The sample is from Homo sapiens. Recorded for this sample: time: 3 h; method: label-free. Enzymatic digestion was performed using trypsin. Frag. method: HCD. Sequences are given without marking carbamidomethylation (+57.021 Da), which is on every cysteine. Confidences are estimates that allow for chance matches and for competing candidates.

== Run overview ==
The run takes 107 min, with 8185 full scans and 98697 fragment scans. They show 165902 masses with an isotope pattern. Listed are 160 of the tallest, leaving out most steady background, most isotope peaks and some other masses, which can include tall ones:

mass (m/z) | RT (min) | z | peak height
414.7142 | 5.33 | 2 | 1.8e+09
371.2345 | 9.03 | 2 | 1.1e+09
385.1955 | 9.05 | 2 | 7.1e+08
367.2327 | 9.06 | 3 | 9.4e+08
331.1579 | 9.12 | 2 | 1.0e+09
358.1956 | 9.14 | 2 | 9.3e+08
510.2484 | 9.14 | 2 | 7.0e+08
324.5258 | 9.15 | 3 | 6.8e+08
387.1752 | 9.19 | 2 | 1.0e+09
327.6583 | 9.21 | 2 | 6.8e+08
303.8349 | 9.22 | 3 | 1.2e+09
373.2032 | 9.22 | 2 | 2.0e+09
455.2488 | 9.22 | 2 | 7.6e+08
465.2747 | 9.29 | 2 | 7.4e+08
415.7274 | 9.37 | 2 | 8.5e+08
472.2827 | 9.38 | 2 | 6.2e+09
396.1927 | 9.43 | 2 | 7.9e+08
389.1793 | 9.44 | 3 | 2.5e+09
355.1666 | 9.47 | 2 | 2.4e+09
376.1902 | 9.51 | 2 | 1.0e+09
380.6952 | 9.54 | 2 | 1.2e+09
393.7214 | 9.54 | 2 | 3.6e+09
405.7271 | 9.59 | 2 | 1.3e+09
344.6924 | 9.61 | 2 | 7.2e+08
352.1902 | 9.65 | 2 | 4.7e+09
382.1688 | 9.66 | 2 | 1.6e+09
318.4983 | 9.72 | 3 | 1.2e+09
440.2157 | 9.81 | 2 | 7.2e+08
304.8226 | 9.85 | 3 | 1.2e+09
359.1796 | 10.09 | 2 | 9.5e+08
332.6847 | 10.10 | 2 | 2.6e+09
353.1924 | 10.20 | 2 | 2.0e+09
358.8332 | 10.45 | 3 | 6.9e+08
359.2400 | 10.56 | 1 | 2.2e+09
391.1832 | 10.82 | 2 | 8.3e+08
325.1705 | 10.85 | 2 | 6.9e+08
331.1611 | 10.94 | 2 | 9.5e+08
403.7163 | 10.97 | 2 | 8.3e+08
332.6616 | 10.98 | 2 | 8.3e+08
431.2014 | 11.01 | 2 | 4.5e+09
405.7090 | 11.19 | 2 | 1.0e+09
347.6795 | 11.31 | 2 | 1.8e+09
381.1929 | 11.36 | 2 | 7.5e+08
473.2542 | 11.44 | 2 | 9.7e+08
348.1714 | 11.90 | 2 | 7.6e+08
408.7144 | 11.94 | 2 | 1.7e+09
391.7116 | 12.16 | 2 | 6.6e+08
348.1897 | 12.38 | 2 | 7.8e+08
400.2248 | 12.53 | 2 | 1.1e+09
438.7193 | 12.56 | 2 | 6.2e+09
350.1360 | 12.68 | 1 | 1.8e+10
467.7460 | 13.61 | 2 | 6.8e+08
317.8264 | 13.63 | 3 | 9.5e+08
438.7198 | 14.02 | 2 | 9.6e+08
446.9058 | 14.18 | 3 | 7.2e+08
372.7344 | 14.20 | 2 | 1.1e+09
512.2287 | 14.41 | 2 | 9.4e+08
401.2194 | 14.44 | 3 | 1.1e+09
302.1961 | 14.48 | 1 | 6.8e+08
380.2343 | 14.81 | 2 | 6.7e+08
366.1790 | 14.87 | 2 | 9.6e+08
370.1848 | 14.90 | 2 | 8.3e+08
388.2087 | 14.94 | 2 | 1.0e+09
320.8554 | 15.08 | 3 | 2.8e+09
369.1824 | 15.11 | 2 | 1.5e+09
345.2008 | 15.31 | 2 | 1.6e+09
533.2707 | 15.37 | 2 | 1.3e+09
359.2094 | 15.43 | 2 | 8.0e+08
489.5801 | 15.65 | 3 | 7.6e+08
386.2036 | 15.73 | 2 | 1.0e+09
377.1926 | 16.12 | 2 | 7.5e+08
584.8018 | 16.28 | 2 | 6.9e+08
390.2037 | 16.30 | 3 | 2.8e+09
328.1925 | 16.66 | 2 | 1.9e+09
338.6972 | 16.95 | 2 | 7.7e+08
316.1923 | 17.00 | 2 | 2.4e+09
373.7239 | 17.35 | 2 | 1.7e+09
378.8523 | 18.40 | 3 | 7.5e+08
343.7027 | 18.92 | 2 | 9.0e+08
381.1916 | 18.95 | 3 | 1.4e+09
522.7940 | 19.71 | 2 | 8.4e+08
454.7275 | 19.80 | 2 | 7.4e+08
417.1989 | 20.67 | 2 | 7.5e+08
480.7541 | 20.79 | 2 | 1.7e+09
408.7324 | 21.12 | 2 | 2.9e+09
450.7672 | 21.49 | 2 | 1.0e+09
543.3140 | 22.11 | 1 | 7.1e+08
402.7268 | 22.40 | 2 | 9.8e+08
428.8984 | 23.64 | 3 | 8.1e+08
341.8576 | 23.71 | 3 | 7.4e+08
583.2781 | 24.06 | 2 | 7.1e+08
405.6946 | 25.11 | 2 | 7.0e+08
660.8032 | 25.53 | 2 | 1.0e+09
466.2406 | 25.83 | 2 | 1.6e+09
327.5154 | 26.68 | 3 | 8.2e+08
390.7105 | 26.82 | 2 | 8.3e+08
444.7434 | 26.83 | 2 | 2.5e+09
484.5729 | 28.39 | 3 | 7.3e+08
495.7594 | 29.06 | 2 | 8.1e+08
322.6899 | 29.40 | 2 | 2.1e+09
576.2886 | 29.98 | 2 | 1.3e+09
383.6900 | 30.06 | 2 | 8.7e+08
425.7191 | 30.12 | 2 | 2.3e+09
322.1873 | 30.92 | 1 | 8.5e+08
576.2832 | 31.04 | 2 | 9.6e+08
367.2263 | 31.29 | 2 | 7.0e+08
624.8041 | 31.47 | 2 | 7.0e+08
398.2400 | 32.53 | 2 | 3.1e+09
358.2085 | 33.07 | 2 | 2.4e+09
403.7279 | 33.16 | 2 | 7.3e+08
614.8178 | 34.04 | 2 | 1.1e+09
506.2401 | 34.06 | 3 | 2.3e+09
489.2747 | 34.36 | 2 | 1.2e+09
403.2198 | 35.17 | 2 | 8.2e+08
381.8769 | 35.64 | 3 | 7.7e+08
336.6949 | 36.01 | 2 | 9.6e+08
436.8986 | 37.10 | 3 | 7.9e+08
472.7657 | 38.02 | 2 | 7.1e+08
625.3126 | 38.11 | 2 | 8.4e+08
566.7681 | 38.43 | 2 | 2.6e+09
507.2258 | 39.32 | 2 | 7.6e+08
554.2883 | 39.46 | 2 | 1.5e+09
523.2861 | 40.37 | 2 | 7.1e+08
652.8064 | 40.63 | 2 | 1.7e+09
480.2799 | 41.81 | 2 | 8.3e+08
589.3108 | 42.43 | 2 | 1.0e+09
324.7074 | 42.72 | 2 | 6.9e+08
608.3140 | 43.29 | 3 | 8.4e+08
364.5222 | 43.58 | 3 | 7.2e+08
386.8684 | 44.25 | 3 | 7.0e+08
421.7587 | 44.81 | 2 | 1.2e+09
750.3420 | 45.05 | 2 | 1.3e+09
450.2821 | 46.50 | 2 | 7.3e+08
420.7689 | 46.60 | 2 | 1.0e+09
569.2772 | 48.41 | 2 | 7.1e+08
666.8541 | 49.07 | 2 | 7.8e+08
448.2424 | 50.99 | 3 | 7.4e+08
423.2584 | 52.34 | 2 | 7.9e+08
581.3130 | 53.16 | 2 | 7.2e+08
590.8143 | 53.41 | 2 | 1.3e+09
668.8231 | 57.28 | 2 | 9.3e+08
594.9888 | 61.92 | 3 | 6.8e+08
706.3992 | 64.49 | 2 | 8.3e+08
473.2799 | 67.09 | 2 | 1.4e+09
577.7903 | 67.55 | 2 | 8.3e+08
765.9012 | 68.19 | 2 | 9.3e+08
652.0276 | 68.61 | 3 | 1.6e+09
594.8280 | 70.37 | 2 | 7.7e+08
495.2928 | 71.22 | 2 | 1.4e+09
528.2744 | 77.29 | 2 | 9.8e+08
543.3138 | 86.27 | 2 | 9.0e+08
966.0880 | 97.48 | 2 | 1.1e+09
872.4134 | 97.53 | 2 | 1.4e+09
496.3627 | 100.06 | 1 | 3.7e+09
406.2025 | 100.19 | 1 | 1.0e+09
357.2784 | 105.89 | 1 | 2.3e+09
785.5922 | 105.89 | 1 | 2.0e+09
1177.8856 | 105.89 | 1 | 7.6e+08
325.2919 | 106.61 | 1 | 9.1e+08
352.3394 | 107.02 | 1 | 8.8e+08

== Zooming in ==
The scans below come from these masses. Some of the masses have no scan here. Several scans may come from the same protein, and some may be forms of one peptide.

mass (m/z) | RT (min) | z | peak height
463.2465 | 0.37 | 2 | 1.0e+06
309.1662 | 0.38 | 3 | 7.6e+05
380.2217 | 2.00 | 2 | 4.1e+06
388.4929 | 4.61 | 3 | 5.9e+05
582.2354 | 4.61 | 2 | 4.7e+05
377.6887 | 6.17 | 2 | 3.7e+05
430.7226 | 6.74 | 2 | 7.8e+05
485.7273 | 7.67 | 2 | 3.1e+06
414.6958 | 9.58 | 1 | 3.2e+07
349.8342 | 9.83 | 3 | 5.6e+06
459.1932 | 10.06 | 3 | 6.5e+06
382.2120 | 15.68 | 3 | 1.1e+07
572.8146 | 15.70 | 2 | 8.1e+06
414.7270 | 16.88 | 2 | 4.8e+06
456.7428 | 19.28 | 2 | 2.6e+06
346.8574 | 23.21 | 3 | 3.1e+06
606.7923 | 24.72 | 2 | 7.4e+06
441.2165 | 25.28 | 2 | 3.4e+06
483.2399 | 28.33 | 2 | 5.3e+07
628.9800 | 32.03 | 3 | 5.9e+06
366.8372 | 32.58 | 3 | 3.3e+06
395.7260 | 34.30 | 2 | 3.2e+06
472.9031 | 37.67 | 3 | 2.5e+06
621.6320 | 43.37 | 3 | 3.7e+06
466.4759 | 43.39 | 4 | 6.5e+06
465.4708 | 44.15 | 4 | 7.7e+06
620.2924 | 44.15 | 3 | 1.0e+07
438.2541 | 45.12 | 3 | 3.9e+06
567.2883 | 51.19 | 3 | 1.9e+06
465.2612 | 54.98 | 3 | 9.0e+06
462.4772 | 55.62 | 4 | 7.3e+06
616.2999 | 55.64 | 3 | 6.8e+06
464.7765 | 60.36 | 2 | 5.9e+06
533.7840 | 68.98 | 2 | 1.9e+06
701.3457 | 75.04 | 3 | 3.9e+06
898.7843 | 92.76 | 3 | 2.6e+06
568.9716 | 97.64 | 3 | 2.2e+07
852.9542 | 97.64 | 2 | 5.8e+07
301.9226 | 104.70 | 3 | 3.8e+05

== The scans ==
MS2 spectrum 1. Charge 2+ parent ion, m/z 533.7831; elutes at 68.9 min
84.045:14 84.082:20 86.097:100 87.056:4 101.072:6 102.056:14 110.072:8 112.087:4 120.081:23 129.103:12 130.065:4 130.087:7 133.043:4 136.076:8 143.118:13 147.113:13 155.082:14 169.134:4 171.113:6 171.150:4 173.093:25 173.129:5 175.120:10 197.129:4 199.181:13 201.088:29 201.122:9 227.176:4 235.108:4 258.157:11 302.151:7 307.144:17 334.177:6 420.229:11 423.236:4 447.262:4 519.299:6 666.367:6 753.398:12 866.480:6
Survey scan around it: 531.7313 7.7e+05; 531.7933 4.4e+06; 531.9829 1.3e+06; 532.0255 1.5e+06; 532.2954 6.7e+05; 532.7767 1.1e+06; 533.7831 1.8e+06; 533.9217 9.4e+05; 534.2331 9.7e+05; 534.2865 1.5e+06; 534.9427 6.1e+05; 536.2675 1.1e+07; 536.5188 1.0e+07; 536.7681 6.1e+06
What it could be:
- AEISFVLCK [high]
Assigned peaks:
E-H2O immonium 84.045
K-NH3 immonium 84.082
L/I immonium 86.097
E immonium 102.056
F immonium 120.081
y1-H2O 129.103
y1-NH3 130.087
C(cam) immonium 133.043
y1 147.113
a2 173.093
IS-CO internal 173.129
b2 201.088
IS internal 201.122
SF internal 235.108
y2 307.144
SFV internal 334.177
y3 420.229
ISFV internal 447.262
y4 519.299
y5 666.367
y6 753.398
y7 866.480

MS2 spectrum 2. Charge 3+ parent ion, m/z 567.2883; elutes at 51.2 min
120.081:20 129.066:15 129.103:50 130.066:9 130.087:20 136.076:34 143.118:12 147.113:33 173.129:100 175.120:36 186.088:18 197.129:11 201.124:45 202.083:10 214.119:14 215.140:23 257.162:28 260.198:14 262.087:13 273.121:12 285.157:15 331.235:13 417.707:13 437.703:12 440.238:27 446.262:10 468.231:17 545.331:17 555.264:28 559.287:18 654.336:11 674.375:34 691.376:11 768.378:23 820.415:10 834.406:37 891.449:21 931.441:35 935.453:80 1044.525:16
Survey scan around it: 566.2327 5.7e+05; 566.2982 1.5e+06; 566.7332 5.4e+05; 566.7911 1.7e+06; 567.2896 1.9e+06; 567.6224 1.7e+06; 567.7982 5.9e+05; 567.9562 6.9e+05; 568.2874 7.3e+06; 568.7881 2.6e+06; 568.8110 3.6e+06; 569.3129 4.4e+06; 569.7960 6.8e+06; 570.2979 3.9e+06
What it could be:
- AGGVVNSALYNVDAGHR [high]
Assigned peaks:
b2 129.066
Y immonium 136.076
y1 175.120
b3 186.088
GGV internal 214.119
a4 257.162
NSA internal 273.121
b4 285.157
y4 440.238
y5 555.264
y6 654.336
y7 768.378
y8 931.441
y9 1044.525

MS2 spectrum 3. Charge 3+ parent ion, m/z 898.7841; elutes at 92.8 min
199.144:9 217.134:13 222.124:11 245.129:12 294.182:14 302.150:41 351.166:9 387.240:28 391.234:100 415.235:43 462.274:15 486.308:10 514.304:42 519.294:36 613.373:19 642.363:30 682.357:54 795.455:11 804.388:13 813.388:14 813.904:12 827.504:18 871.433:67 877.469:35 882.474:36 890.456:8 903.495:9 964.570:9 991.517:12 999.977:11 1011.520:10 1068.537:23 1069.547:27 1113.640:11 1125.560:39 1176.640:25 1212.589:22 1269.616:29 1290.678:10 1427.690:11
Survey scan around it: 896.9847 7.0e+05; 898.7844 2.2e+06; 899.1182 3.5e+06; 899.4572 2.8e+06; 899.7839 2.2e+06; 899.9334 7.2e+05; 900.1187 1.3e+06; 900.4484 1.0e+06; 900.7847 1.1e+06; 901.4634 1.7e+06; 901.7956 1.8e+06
What it could be:
- VVPGFIVQGGDPTGTGSGGESIYGAPFK [high]
Assigned peaks:
b2 199.144
PF-CO internal 217.134
PF internal 245.129
y2 294.182
PGF internal 302.150
y3 391.234
PGFI internal 415.235
y4 462.274
PGFIV internal 514.304
y5 519.294
b6 613.373
PGFIVQ internal 642.363
y6 682.357
y17-H2O²⁺ 804.388
y17²⁺ 813.388
y8 882.474
y9 1011.520
y10 1068.537
y10 M+1 1069.547
y11 1125.560
y12 1212.589
y13 1269.616
y15 1427.690

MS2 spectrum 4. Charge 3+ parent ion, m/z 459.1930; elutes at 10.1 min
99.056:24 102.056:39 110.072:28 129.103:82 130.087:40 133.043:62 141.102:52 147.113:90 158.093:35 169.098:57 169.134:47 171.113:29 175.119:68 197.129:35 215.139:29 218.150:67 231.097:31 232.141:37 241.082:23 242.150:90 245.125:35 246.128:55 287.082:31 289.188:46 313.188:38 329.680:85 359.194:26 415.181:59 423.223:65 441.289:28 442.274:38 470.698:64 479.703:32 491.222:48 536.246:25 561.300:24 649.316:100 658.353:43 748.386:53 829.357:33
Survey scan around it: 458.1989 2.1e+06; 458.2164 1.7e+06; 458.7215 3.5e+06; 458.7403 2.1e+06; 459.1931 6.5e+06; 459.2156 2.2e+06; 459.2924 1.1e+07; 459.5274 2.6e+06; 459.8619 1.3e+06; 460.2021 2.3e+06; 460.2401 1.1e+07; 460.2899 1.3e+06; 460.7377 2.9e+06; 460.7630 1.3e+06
What it could be:
- GSCLESGGHSNDR [fairly high]
Assigned peaks:
E immonium 102.056
H immonium 110.072
C(cam) immonium 133.043
y1-NH3 158.093
y1 175.119
b3-H2O 287.082
y8²⁺ 415.181
y9-H2O²⁺ 470.698
y9²⁺ 479.703
y4 491.222
y10²⁺ 536.246
y8 829.357

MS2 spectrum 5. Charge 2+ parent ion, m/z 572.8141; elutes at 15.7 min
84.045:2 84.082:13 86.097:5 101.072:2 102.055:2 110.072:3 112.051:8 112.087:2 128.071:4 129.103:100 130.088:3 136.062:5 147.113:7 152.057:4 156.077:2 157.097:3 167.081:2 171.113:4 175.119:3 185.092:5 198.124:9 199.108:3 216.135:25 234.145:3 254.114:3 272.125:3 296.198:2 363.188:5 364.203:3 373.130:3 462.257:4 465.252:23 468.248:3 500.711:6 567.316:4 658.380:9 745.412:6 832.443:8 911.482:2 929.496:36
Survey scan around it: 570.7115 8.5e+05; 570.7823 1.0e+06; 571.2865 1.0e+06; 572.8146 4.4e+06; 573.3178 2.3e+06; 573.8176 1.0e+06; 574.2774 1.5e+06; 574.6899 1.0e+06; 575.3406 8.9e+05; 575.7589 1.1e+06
What it could be:
- SKPSSPVVSEK [high]
Assigned peaks:
E-H2O immonium 84.045
K-NH3 immonium 84.082
E immonium 102.055
y1-H2O 129.103
y1-NH3 130.088
y1 147.113
PS-CO internal 157.097
PS-H2O internal 167.081
PS internal 185.092
b2-H2O 198.124
b2-NH3 199.108
b2 216.135
PSS-H2O internal 254.114
PSS internal 272.125
PVV internal 296.198
y3 363.188
y7-H2O²⁺ 364.203
y4 462.257
y9²⁺ 465.252
PSSPV internal 468.248
PSSPVV internal 567.316
y6 658.380
y7 745.412
y8 832.443
y9-H2O 911.482
y9 929.496

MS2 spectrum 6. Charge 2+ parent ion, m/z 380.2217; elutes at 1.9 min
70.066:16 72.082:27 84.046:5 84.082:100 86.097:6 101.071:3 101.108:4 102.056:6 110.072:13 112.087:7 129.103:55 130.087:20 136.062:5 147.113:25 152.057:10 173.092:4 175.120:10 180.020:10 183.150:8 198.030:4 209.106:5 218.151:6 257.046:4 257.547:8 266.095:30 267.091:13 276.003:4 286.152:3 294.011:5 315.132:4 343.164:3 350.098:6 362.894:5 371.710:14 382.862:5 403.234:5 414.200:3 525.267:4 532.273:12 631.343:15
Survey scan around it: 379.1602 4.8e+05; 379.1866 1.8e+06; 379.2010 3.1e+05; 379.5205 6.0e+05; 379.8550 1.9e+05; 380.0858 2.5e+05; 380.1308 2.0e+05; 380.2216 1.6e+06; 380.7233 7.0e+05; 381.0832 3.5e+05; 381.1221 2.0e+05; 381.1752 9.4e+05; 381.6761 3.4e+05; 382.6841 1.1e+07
What it could be:
- KVENAAK [high]
Assigned peaks:
V immonium 72.082
E-H2O immonium 84.046
K-NH3 immonium 84.082
a1 101.108
E immonium 102.056
y1-H2O 129.103
y1-NH3 130.087
y1 147.113
y2 218.151
ENA internal 315.132
VEN internal 343.164
precursor-NH3²⁺ 371.710
y4 403.234
VENA internal 414.200
b5-NH3 525.267
y5 532.273
y6 631.343

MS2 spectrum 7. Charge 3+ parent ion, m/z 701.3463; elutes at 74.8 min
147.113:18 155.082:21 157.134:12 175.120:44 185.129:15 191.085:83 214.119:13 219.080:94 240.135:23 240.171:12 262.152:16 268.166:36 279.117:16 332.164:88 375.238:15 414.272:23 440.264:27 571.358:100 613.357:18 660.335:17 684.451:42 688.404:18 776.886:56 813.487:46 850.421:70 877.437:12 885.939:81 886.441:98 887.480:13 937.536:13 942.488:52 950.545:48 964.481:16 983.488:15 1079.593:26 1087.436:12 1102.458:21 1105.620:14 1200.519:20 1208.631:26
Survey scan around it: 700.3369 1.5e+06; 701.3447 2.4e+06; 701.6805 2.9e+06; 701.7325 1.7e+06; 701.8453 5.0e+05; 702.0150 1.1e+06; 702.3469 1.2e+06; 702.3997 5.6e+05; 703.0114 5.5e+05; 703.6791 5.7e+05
What it could be:
- M[+15.9949]ALAFSEQEEHELPVLSR [high]
Assigned peaks:
b2-CH4SO 155.082
AL-CO internal 157.134
y1 175.120
AL internal 185.129
a2 191.085
b2 219.080
y2 262.152
b3-CH4SO 268.166
b3 332.164
y3 375.238
y5 571.358
y11-NH3²⁺ 660.335
y13²⁺ 776.886
y7 813.487
y14²⁺ 850.421
y15²⁺ 885.939
y15²⁺ M+1 886.441
y16²⁺ 942.488
y8 950.545
y9 1079.593
y10 1208.631

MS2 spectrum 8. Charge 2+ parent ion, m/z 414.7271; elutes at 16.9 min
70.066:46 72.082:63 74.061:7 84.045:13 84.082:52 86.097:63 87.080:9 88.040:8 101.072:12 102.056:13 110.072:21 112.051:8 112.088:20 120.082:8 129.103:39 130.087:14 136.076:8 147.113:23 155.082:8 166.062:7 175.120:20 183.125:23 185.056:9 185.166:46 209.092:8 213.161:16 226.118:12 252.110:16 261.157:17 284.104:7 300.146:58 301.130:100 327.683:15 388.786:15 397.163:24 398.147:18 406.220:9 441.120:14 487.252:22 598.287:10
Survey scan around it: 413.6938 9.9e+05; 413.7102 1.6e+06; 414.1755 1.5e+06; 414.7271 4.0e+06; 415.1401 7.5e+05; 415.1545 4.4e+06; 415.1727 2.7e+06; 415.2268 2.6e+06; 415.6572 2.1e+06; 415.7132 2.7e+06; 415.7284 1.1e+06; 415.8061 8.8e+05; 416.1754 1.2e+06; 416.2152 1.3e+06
What it could be:
- VLEPENK [high]
Assigned peaks:
P immonium 70.066
V immonium 72.082
E-H2O immonium 84.045
K-NH3 immonium 84.082
L/I immonium 86.097
E immonium 102.056
y1-H2O 129.103
y1-NH3 130.087
y1 147.113
a2 185.166
b2 213.161
y2 261.157
precursor-NH3²⁺ 406.220
y4 487.252
y5-H2O 598.287

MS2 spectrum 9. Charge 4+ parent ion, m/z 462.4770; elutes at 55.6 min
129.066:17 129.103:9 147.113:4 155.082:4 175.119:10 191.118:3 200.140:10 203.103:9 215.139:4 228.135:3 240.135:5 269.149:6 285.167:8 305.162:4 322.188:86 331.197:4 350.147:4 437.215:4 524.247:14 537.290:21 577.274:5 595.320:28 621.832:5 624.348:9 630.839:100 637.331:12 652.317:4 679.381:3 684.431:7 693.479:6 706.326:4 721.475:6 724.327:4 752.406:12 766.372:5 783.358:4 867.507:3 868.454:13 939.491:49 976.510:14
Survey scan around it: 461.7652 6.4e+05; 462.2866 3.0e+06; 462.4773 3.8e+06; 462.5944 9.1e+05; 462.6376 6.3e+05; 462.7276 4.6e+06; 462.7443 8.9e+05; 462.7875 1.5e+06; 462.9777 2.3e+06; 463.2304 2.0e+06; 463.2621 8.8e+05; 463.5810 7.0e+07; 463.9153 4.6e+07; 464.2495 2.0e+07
What it could be:
- ETHLNELNIMDPQHR [fairly high]
Assigned peaks:
y1 175.119
a2 203.103
y4²⁺ 269.149
b3-H2O 350.147
y4 537.290
b5-H2O 577.274
y5 652.317
b6 724.327
y6 783.358

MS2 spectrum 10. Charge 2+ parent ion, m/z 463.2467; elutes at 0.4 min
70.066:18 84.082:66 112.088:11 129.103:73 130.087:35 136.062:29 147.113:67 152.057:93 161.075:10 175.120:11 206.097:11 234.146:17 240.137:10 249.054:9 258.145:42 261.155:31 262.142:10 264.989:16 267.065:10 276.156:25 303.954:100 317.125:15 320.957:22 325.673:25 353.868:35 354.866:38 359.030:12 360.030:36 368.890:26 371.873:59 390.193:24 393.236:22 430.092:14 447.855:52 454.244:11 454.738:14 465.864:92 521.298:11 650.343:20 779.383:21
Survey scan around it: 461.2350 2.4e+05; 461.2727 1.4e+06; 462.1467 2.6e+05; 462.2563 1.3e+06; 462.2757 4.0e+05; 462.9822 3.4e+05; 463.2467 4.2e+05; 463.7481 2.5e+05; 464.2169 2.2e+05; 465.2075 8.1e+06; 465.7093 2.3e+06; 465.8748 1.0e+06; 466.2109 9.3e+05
What it could be:
- RVHQEEK [fairly high]
Assigned peaks:
K-NH3 immonium 84.082
R-NH3 immonium 112.088
y1-H2O 129.103
y1-NH3 130.087
y1 147.113
y2-H2O 258.145
b4²⁺ 261.155
y2 276.156
b5²⁺ 325.673
b6²⁺ 390.193
b3 393.236
precursor-H2O²⁺ 454.244
precursor-NH3²⁺ 454.738
b4 521.298
b5 650.343
b6 779.383

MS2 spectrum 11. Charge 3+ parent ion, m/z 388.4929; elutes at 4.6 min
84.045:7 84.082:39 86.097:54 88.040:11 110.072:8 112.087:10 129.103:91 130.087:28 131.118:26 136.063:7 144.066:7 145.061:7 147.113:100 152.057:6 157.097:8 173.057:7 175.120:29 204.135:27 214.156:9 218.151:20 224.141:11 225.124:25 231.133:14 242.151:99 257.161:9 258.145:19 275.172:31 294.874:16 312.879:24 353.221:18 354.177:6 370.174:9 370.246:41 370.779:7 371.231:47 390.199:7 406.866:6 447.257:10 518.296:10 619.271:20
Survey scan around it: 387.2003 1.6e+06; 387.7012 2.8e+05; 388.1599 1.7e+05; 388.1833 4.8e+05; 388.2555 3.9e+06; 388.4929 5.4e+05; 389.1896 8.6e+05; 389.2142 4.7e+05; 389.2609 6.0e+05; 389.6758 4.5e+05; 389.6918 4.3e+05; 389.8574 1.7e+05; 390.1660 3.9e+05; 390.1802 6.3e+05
What it could be:
- DTCEHSSEAK [low]
Assigned peaks:
E-H2O immonium 84.045
K-NH3 immonium 84.082
a1 88.040
H immonium 110.072
y1-H2O 129.103
y1-NH3 130.087
y1 147.113
y2 218.151

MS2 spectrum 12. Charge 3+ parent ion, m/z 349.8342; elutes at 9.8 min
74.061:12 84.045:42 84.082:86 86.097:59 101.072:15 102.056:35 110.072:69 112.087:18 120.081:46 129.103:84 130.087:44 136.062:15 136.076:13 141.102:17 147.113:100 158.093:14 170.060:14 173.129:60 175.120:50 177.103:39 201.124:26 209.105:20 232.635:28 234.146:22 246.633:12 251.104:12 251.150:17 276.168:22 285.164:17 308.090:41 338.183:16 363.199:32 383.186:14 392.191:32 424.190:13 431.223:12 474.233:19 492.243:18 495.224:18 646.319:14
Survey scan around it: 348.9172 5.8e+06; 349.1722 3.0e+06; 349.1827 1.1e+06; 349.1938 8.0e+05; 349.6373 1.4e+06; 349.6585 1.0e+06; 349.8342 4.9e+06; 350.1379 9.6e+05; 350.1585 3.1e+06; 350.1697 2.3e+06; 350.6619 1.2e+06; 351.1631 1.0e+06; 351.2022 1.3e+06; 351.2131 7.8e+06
What it could be:
- SLHAM[+15.9949]ESTR [high]
Assigned peaks:
T immonium 74.061
E-H2O immonium 84.045
L/I immonium 86.097
E immonium 102.056
H immonium 110.072
R-NH3 immonium 112.087
y1-NH3 158.093
a2 173.129
y1 175.120
b2 201.124
y2 276.168
b3 338.183
y3 363.199
y7-CH4SO²⁺ 392.191
y7²⁺ 424.190
y4-H2O 474.233
y4 492.243
y6-CH4SO 646.319

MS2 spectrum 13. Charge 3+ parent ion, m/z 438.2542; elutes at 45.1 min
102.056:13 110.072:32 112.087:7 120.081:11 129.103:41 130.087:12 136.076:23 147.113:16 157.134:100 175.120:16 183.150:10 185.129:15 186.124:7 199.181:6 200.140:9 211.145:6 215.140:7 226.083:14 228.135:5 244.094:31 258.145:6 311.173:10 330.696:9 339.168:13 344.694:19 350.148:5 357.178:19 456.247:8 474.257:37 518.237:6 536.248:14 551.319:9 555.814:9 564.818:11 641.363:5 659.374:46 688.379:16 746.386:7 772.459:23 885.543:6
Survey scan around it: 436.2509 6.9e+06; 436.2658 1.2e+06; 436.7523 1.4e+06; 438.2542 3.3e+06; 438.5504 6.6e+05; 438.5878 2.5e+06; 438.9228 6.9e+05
What it could be:
- AIENLIGKPTEK [high]
Assigned peaks:
E immonium 102.056
y1-H2O 129.103
y1-NH3 130.087
y1 147.113
a2 157.134
b2 185.129
GK internal 186.124
NL-CO internal 200.140
EN-H2O internal 226.083
NL internal 228.135
EN internal 244.094
y2-H2O 258.145
IEN-H2O internal 339.168
IEN internal 357.178
y4-H2O 456.247
y4 474.257
y10-H2O²⁺ 555.814
y10²⁺ 564.818
y6-H2O 641.363
y6 659.374
y7 772.459
y8 885.543

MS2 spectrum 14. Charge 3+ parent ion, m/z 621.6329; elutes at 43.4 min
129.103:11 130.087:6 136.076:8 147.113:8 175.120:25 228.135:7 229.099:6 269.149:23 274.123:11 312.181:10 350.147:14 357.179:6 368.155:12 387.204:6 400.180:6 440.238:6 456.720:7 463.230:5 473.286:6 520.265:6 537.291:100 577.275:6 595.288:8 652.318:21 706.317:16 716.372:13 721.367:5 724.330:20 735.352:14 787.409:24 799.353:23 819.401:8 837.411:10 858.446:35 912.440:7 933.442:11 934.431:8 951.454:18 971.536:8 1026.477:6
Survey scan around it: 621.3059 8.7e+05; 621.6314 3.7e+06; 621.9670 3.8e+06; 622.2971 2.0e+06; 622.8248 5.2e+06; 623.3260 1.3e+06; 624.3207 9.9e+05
Compared with scan 9, this peptide measures about 16.00 Da heavier. The peaks in common include scan 9's b6, y1, y4, y4²⁺ and y5. Moved by the same mass: scan 9's y6 to 799.353.
What it could be:
- ETHLNELNIM[+15.9949]DPQHR [high]
Assigned peaks:
y1 175.120
LN internal 228.135
y4²⁺ 269.149
y2 312.181
b3-H2O 350.147
LNE internal 357.179
b3 368.155
y6²⁺ 400.180
y3 440.238
y7²⁺ 456.720
b4-H2O 463.230
y4-NH3 520.265
y4 537.291
b5-H2O 577.275
b5 595.288
y5 652.318
b6-H2O 706.317
b6 724.330
y6-CH4SO 735.352
y6 799.353
b7-H2O 819.401
b7 837.411
y7 912.440
b8-H2O 933.442
b8-NH3 934.431
b8 951.454
y8 1026.477

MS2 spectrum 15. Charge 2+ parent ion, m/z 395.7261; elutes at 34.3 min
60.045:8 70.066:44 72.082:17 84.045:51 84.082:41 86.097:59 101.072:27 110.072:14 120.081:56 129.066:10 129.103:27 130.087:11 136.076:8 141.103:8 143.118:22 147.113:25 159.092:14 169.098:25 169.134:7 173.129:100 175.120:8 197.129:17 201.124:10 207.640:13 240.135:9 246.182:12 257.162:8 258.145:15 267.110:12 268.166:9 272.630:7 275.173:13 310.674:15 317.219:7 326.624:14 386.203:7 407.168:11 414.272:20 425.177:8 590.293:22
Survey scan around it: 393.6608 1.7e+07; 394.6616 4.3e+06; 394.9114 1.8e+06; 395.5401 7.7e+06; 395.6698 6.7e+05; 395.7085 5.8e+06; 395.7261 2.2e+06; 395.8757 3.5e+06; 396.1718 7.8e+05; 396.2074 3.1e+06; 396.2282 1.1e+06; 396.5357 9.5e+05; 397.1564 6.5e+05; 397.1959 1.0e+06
What it could be:
- GLPVYNK [low]
- PAAFGTVK [very low]
Different peptides fit this precursor.
Assigned peaks (best match):
P immonium 70.066
V immonium 72.082
K-NH3 immonium 84.082
L/I immonium 86.097
y1-H2O 129.103
y1-NH3 130.087
Y immonium 136.076
a2 143.118
y1 147.113
b3 268.166
y5²⁺ 310.674

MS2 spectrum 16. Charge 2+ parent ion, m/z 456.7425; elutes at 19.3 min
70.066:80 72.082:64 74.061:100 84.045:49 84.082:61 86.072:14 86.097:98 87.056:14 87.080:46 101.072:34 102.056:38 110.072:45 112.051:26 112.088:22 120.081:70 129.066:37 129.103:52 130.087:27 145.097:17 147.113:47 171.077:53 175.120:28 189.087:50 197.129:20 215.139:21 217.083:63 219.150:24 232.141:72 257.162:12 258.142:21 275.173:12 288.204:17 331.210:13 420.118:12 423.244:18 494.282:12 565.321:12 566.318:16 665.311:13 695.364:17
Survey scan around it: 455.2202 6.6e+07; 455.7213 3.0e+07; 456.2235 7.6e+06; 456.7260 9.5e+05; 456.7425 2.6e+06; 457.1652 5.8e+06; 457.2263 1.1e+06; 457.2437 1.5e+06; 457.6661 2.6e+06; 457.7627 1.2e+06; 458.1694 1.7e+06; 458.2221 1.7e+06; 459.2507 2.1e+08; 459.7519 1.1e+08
What it could be:
- ELASLHDK [low]
Assigned peaks:
E-H2O immonium 84.045
K-NH3 immonium 84.082
L/I immonium 86.097
a1 102.056
H immonium 110.072
y1-H2O 129.103
y1-NH3 130.087
y1 147.113
a2 215.139
y4-H2O 494.282

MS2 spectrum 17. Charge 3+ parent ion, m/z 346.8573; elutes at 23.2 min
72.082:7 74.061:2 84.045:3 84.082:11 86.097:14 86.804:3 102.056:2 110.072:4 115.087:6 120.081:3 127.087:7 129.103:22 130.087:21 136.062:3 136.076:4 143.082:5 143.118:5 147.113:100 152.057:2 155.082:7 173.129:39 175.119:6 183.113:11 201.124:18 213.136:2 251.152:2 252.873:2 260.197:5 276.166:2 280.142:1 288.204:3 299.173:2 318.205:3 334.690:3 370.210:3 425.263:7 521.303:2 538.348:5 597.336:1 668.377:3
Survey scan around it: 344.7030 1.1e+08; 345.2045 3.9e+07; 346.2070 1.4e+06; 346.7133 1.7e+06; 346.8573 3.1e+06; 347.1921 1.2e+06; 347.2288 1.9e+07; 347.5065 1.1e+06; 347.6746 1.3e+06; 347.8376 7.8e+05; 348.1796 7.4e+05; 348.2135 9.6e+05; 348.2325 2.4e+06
What it could be:
- EVAAAAHLEK [fairly high]
Assigned peaks:
V immonium 72.082
y1²⁺ 74.061
E-H2O immonium 84.045
K-NH3 immonium 84.082
L/I immonium 86.097
a1 102.056
H immonium 110.072
AA-CO internal 115.087
y1-H2O 129.103
y1-NH3 130.087
AA internal 143.082
y1 147.113
a2 201.124
HL internal 251.152
AAH internal 280.142
y5²⁺ 299.173
y6²⁺ 334.690
y7²⁺ 370.210
y5 597.336
y6 668.377

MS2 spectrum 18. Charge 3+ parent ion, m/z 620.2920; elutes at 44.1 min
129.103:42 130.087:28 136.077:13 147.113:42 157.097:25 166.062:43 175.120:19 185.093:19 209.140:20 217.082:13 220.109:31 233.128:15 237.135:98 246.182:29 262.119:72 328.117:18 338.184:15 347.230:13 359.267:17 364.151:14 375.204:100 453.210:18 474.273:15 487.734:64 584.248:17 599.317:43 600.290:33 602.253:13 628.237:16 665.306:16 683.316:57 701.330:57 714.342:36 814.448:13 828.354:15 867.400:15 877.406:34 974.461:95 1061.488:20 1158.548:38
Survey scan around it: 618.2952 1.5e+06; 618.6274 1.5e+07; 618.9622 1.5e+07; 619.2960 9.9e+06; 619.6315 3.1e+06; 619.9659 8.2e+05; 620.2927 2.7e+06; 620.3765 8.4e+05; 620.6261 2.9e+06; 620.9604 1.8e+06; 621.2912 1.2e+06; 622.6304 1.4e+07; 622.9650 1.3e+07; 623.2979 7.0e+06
What it could be:
- VHTDFTPSPYDHDSLK [high]
Assigned peaks:
y1-H2O 129.103
y1-NH3 130.087
Y immonium 136.077
y1 147.113
PS-CO internal 157.097
PS internal 185.093
a2 209.140
TD internal 217.082
b2 237.135
b3 338.184
y3 347.230
TDF internal 364.151
b4 453.210
y8²⁺ 487.734
y5 599.317
PYDHD internal 628.237
b6-H2O 683.316
b6 701.330
y6 714.342
b8-H2O 867.400
y7 877.406
y8 974.461
y9 1061.488
y10 1158.548

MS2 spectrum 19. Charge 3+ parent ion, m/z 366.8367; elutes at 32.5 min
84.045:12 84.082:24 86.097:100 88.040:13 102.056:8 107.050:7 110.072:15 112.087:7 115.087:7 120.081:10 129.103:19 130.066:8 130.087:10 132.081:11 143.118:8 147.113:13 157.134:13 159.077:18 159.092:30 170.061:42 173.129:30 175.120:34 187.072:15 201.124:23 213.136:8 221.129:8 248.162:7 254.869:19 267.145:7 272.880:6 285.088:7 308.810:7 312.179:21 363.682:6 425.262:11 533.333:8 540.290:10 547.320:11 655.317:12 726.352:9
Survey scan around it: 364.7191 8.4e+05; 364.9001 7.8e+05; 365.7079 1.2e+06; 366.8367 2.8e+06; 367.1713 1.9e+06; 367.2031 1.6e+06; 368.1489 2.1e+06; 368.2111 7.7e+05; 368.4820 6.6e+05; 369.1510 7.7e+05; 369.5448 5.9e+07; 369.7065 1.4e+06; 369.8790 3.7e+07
What it could be:
- WDAADDIHR [high]
Assigned peaks:
L/I immonium 86.097
D immonium 88.040
H immonium 110.072
R-NH3 immonium 112.087
DA-CO internal 159.077
W immonium 159.092
y1 175.120
DA internal 187.072
y3²⁺ 213.136
y2 312.179
y6²⁺ 363.682
y3 425.262
y4 540.290
y5 655.317
y6 726.352

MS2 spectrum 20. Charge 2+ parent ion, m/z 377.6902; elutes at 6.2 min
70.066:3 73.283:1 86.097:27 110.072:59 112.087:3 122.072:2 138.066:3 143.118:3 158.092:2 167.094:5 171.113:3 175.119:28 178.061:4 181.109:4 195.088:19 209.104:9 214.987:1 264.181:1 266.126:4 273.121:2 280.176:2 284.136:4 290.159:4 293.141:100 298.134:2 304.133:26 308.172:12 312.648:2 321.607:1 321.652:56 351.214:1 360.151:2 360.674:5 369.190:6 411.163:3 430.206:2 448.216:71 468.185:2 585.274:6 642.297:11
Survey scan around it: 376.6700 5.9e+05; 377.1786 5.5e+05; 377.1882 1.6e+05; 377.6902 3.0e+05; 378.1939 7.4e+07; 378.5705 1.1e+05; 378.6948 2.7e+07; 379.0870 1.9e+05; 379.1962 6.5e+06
What it could be: no confident match

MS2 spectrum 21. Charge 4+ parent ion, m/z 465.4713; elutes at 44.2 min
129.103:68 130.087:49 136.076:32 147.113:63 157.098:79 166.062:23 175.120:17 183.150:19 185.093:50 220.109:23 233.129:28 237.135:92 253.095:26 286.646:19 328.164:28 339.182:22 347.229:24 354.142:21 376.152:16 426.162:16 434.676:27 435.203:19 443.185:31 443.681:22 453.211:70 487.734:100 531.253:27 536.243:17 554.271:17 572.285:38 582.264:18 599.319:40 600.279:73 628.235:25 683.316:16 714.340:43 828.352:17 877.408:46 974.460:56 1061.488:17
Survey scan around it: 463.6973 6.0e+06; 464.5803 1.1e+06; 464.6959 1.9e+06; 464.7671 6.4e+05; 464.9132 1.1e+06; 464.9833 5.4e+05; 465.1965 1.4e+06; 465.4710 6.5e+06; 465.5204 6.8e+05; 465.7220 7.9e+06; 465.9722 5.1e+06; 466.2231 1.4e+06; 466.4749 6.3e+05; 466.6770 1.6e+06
The same neutral mass as scan 18, in a different charge state and at about the same time. Shared peaks include that scan's y1, y3, y5, y6, y7, y8, y8²⁺ and y9.
What it could be:
- VHTDFTPSPYDHDSLK [high]
Assigned peaks:
y1-H2O 129.103
y1-NH3 130.087
Y immonium 136.076
y1 147.113
PS-CO internal 157.098
PS internal 185.093
b2 237.135
DH internal 253.095
y3 347.229
HTD internal 354.142
PYD internal 376.152
b4-H2O 435.203
b4 453.211
y8²⁺ 487.734
y9²⁺ 531.253
a5 572.285
b5-H2O 582.264
y5 599.319
b5 600.279
PYDHD internal 628.235
b6-H2O 683.316
y6 714.340
y7 877.408
y8 974.460
y9 1061.488

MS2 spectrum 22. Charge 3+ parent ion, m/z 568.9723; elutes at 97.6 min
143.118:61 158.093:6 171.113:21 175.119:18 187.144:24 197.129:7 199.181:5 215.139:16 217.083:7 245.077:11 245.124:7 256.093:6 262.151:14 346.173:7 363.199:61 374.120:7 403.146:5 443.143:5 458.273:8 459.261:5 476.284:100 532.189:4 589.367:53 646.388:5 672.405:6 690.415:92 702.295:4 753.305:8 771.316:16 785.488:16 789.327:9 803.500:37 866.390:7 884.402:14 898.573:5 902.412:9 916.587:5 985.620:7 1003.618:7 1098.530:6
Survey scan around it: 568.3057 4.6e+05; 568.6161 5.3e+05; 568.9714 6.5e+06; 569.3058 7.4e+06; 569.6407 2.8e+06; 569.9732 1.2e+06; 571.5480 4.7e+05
What it could be:
- GLGTDEESILTLLTSR [high]
Assigned peaks:
a2 143.118
y1-NH3 158.093
b2 171.113
y1 175.119
LT-CO internal 187.144
LT-H2O internal 197.129
LT internal 215.139
TD internal 217.083
DE internal 245.077
y2-NH3 245.124
y2 262.151
y3-NH3 346.173
y3 363.199
DEE internal 374.120
GTDE internal 403.146
y4-H2O 458.273
y4-NH3 459.261
y4 476.284
y5 589.367
y6-H2O 672.405
y6 690.415
b7 702.295
b8-H2O 771.316
y7-H2O 785.488
b8 789.327
y7 803.500
b9-H2O 884.402
y8-H2O 898.573
b9 902.412
y8 916.587
y9 1003.618
b11-H2O 1098.530

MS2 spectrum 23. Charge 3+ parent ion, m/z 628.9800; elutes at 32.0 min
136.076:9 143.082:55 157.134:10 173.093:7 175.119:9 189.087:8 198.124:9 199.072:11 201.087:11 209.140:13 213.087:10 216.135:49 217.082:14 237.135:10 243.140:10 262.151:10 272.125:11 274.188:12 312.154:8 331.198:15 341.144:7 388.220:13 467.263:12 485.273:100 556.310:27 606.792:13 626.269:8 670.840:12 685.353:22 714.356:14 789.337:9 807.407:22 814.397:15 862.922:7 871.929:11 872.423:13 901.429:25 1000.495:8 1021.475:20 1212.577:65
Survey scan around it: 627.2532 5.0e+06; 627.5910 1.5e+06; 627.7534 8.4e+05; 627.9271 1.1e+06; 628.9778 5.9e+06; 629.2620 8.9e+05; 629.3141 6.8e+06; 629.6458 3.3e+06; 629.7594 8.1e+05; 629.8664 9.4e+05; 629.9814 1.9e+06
What it could be:
- AAESVSKPDVSEEAPGPSK [high]
Assigned peaks:
b2 143.082
AE-CO internal 173.093
ES-CO internal 189.087
ES-H2O internal 199.072
AE internal 201.087
PD internal 213.087
y2-H2O 216.135
ES internal 217.082
y5²⁺ 243.140
b3 272.125
PDV internal 312.154
y3 331.198
b4-H2O 341.144
y4 388.220
y5-H2O 467.263
y5 485.273
y6 556.310
y12²⁺ 606.792
y13²⁺ 670.840
y7 685.353
y14²⁺ 714.356
y16²⁺ 807.407
y8 814.397
y17-H2O²⁺ 862.922
y17²⁺ 871.929
y17²⁺ M+1 872.423
y9 901.429
y10 1000.495
y12 1212.577

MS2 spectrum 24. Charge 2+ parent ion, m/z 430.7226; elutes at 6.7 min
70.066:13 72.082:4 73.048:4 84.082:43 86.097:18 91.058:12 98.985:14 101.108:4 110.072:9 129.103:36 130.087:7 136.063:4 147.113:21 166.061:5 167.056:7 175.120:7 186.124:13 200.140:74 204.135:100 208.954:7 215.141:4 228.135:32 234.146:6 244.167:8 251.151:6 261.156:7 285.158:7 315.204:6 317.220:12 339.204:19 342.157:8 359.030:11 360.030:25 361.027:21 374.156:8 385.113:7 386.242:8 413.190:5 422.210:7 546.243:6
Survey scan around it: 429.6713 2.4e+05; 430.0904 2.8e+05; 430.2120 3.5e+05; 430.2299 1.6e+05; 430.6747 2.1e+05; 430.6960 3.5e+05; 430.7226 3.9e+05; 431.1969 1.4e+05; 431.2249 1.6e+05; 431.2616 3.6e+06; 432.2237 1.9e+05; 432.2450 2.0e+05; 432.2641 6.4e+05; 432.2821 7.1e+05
What it could be:
- KEEETPK [low]
Assigned peaks:
P immonium 70.066
K-NH3 immonium 84.082
a1 101.108
y1-H2O 129.103
y1-NH3 130.087
y1 147.113
y2 244.167
precursor-NH3²⁺ 422.210

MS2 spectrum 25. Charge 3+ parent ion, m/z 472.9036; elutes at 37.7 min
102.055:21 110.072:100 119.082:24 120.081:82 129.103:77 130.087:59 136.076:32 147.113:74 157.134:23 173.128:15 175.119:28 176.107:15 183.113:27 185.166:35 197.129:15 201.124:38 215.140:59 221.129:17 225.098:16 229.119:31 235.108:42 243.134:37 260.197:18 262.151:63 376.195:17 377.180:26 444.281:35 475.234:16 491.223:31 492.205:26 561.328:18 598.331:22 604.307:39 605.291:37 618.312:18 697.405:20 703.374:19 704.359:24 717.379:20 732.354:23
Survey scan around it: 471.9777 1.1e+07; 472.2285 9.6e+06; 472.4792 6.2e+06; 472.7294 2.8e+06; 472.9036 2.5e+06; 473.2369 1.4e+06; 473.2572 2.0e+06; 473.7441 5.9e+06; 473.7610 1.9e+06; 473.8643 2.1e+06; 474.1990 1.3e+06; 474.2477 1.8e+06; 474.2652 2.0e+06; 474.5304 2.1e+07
What it could be:
- TCEFIVHSAPQK [low]
- HSHSRIEYM[+15.9949]IK [very low]
Different peptides fit this precursor.
Assigned peaks (best match):
E immonium 102.055
H immonium 110.072
F immonium 120.081
y1-H2O 129.103
y1-NH3 130.087
y1 147.113

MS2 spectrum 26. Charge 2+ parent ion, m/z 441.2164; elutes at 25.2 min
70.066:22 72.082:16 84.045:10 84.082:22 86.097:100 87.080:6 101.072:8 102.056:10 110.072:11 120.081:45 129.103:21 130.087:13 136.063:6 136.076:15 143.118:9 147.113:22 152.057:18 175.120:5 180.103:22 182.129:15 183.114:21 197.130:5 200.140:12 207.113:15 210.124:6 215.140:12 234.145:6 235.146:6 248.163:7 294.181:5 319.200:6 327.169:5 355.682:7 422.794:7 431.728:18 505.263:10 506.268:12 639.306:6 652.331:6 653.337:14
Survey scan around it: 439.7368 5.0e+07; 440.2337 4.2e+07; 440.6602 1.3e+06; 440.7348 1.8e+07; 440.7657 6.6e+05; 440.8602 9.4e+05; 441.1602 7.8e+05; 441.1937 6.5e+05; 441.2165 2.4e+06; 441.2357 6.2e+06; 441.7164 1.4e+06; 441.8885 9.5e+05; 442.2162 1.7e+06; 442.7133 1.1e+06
What it could be:
- LEEESFK [low]
Assigned peaks:
E-H2O immonium 84.045
K-NH3 immonium 84.082
L/I immonium 86.097
E immonium 102.056
F immonium 120.081
y1-H2O 129.103
y1-NH3 130.087
y1 147.113
a2 215.140
y2 294.181
y5 639.306

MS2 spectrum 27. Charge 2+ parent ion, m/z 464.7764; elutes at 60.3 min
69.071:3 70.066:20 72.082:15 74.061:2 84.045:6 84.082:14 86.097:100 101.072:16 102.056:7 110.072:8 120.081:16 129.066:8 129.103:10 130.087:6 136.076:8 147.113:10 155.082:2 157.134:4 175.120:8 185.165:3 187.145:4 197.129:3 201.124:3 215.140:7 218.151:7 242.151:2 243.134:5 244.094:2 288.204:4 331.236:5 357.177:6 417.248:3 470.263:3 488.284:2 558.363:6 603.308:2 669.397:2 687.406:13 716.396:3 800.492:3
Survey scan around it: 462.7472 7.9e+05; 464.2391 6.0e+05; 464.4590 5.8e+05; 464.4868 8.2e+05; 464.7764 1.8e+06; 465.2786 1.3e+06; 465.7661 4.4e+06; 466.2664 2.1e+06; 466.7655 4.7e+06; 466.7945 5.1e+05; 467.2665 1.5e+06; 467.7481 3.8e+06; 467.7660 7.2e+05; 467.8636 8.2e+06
What it could be:
- GAIENLLAK [fairly high]
Assigned peaks:
E-H2O immonium 84.045
K-NH3 immonium 84.082
L/I immonium 86.097
a2 101.072
E immonium 102.056
b2 129.066
y1-H2O 129.103
y1-NH3 130.087
y1 147.113
y2-NH3 201.124
IE-CO internal 215.140
y2 218.151
b3 242.151
IE internal 243.134
EN internal 244.094
y3 331.236
IEN internal 357.177
IENL internal 470.263
y5 558.363
y6-H2O 669.397
y6 687.406
y7 800.492

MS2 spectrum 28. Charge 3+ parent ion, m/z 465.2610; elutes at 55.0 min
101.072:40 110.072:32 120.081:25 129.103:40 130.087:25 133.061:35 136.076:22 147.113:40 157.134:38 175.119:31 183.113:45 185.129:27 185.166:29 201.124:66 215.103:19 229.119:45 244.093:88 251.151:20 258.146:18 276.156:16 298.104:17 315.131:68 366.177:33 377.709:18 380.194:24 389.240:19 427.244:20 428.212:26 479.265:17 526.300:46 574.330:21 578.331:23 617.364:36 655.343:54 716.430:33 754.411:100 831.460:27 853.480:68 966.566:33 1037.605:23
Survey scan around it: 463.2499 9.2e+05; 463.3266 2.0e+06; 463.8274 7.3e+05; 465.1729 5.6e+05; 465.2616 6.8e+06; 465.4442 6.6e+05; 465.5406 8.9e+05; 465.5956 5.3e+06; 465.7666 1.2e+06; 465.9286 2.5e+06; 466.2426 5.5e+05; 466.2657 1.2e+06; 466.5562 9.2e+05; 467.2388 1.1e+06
What it could be:
- LDQALVVEHIEK [high]
Assigned peaks:
Q immonium 101.072
H immonium 110.072
y1-H2O 129.103
y1-NH3 130.087
y1 147.113
AL-CO internal 157.134
AL internal 185.129
a2 201.124
b2 229.119
DQ internal 244.093
HI internal 251.151
y2-H2O 258.146
y2 276.156
DQA internal 315.131
VEH internal 366.177
y6²⁺ 377.709
EHI internal 380.194
y3 389.240
y7²⁺ 427.244
b4 428.212
VEHI internal 479.265
y4 526.300
y10-H2O²⁺ 574.330
y5 655.343
y6 754.411
y7 853.480
y8 966.566
y9 1037.605

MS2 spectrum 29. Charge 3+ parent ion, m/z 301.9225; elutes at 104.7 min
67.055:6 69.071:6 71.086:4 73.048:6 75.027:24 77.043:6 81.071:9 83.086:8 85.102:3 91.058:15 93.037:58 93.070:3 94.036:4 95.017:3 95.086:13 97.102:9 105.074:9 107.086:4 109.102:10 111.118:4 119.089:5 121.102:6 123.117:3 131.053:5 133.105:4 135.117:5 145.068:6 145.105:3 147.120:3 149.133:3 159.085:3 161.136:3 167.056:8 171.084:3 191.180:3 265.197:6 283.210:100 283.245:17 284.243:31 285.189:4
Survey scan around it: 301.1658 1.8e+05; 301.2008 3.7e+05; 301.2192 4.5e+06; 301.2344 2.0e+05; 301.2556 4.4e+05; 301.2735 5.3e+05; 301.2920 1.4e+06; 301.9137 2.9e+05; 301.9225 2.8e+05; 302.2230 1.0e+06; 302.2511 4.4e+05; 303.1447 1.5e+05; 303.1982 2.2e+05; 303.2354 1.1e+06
What it could be: unassigned

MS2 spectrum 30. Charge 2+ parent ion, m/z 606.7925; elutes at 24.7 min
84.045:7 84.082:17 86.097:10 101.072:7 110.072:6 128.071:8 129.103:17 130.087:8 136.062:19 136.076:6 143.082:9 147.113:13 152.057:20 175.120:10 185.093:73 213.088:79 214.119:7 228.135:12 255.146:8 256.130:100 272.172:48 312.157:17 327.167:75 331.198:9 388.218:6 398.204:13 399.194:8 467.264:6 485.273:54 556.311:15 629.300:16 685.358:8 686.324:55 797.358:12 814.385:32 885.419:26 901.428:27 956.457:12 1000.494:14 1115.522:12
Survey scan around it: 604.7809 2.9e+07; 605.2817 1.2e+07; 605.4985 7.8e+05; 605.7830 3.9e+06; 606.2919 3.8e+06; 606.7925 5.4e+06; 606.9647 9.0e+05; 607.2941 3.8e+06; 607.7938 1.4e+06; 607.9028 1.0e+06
Compared with scan 23, this peptide measures about 672.35 Da lighter. Recurring here: that scan's y3, y4, y5, y6, y7, y9 and y10.
What it could be:
- PDVSEEAPGPSK [high]
Assigned peaks:
E-H2O immonium 84.045
K-NH3 immonium 84.082
y1-H2O 129.103
y1-NH3 130.087
y1 147.113
a2 185.093
b2 213.088
b3 312.157
y3 331.198
y4 388.218
y5-H2O 467.264
y5 485.273
y6 556.311
y7 685.358
y9 901.428
y10 1000.494
y11 1115.522

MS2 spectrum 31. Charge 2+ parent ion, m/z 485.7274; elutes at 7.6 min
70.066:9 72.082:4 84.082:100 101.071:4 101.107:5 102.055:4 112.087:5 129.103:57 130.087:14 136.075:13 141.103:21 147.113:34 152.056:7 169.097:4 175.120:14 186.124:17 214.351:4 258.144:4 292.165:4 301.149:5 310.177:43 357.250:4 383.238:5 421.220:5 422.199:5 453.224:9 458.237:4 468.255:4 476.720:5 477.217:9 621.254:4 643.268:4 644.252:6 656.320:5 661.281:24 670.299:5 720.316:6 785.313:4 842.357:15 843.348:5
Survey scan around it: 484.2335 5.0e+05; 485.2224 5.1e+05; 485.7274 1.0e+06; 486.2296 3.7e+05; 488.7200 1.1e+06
What it could be:
- KGDTSGDYK [high]
Assigned peaks:
K-NH3 immonium 84.082
a1 101.107
y1-H2O 129.103
y1-NH3 130.087
Y immonium 136.075
y1 147.113
b2-NH3 169.097
b2 186.124
y2-H2O 292.165
b3 301.149
y2 310.177
precursor-H2O²⁺ 476.720
precursor-NH3²⁺ 477.217
b7-H2O 643.268
b7-NH3 644.252
b7 661.281
y8 842.357

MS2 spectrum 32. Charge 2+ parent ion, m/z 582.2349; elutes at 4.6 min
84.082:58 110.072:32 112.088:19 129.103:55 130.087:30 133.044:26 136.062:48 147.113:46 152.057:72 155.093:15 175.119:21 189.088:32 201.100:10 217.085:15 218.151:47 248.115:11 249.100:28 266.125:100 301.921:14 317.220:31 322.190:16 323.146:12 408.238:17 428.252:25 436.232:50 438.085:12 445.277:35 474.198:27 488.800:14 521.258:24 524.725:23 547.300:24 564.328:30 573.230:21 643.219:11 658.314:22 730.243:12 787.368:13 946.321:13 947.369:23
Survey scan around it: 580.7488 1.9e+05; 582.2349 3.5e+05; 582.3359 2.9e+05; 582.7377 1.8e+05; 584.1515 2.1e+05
What it could be:
- DTCEHSSEAK [high]
Assigned peaks:
K-NH3 immonium 84.082
H immonium 110.072
y1-H2O 129.103
y1-NH3 130.087
C(cam) immonium 133.044
y1 147.113
a2 189.088
b2 217.085
y2 218.151
y8²⁺ 474.198
y5 521.258
y9²⁺ 524.725
precursor-H2O²⁺ 573.230
b5 643.219
y6 658.314
b6 730.243
y7 787.368
b8 946.321

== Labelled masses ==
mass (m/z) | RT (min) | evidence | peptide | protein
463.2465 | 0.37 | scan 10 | RVHQEEK | SEPTIN8
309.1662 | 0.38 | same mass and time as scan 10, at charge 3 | RVHQEEK | SEPTIN8
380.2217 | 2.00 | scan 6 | KVENAAK | CWC27
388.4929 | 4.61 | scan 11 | DTCEHSSEAK (uncertain) | SSBP3, if the peptide is right
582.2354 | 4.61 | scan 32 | DTCEHSSEAK | SSBP3
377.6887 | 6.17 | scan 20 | not assigned | -
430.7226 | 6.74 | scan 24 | KEEETPK (uncertain) | RSF1, if the peptide is right
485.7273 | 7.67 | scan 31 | KGDTSGDYK | ANXA5
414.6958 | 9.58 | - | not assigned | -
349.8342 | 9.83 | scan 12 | SLHAM[+15.9949]ESTR | SMC3
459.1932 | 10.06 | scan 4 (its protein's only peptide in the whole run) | GSCLESGGHSNDR | Uncharacterized protein FLJ45252 (Q6ZSR9) (rests on one peptide)
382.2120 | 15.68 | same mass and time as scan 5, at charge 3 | SKPSSPVVSEK | SASH3
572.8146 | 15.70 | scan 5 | SKPSSPVVSEK | SASH3
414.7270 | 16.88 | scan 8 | VLEPENK | RSF1
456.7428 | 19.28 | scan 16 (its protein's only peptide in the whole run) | ELASLHDK (uncertain) | STX16, if the peptide is right (rests on one peptide)
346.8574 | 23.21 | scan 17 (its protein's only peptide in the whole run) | EVAAAAHLEK | PAG1 (rests on one peptide)
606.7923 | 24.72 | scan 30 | PDVSEEAPGPSK | RTF2
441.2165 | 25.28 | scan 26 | LEEESFK (only a guess) | RASA3, if the peptide is right
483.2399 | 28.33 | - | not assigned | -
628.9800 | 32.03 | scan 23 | AAESVSKPDVSEEAPGPSK | RTF2
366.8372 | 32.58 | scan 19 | WDAADDIHR | SRA1
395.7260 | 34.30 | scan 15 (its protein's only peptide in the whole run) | GLPVYNK (uncertain) | DDA1, if the peptide is right (rests on one peptide)
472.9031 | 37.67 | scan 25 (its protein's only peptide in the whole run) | TCEFIVHSAPQK (uncertain) | VPS26C, if the peptide is right (rests on one peptide)
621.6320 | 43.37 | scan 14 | ETHLNELNIM[+15.9949]DPQHR | SASH3
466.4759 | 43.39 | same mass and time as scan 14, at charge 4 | ETHLNELNIM[+15.9949]DPQHR | SASH3
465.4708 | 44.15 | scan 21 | VHTDFTPSPYDHDSLK | SASH3
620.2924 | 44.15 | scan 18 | VHTDFTPSPYDHDSLK | SASH3
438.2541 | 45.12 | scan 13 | AIENLIGKPTEK | RSF1
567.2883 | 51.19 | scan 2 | AGGVVNSALYNVDAGHR | PHB1
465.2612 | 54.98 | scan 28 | LDQALVVEHIEK | RASGRP2
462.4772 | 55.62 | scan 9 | ETHLNELNIMDPQHR | SASH3
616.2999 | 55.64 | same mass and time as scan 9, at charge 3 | ETHLNELNIMDPQHR | SASH3
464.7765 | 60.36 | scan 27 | GAIENLLAK | TRIM33
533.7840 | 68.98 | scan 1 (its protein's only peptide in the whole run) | AEISFVLCK | EIF1AD (rests on one peptide)
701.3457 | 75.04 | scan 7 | M[+15.9949]ALAFSEQEEHELPVLSR | SASH3
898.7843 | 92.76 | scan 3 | VVPGFIVQGGDPTGTGSGGESIYGAPFK | CWC27
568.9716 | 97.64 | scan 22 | GLGTDEESILTLLTSR | ANXA5
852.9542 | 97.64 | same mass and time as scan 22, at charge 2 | GLGTDEESILTLLTSR | ANXA5
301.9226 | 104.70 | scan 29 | not assigned | -

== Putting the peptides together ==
- Scans 3 and 6: 2 peptides of Spliceosome-associated protein CWC27 homolog (CWC27, Q6UX04). These scans cover residues 57-84 and 334-340 of its 472 residues.
- Scans 5, 7, 9, 14, 18 and 21: 4 peptides of SAM and SH3 domain-containing protein 3 (SASH3, O75995). These scans cover residues 34-44, 126-143, 180-195 and 289-303 of its 380 residues.
- Scans 8 and 13: 2 peptides of Remodeling and spacing factor 1 (RSF1, Q96T23). These scans cover residues 752-758 and 1379-1390 of its 1441 residues. Scan 24 may belong here too.
- Scans 22 and 31: 2 peptides of Annexin A5 (ANXA5, P08758). These scans cover residues 30-45 and 301-309 of its 320 residues.
- Scans 23 and 30: 2 peptides of Replication termination factor 2 (RTF2, Q9BY42). These scans cover residues 204-222 of its 306 residues.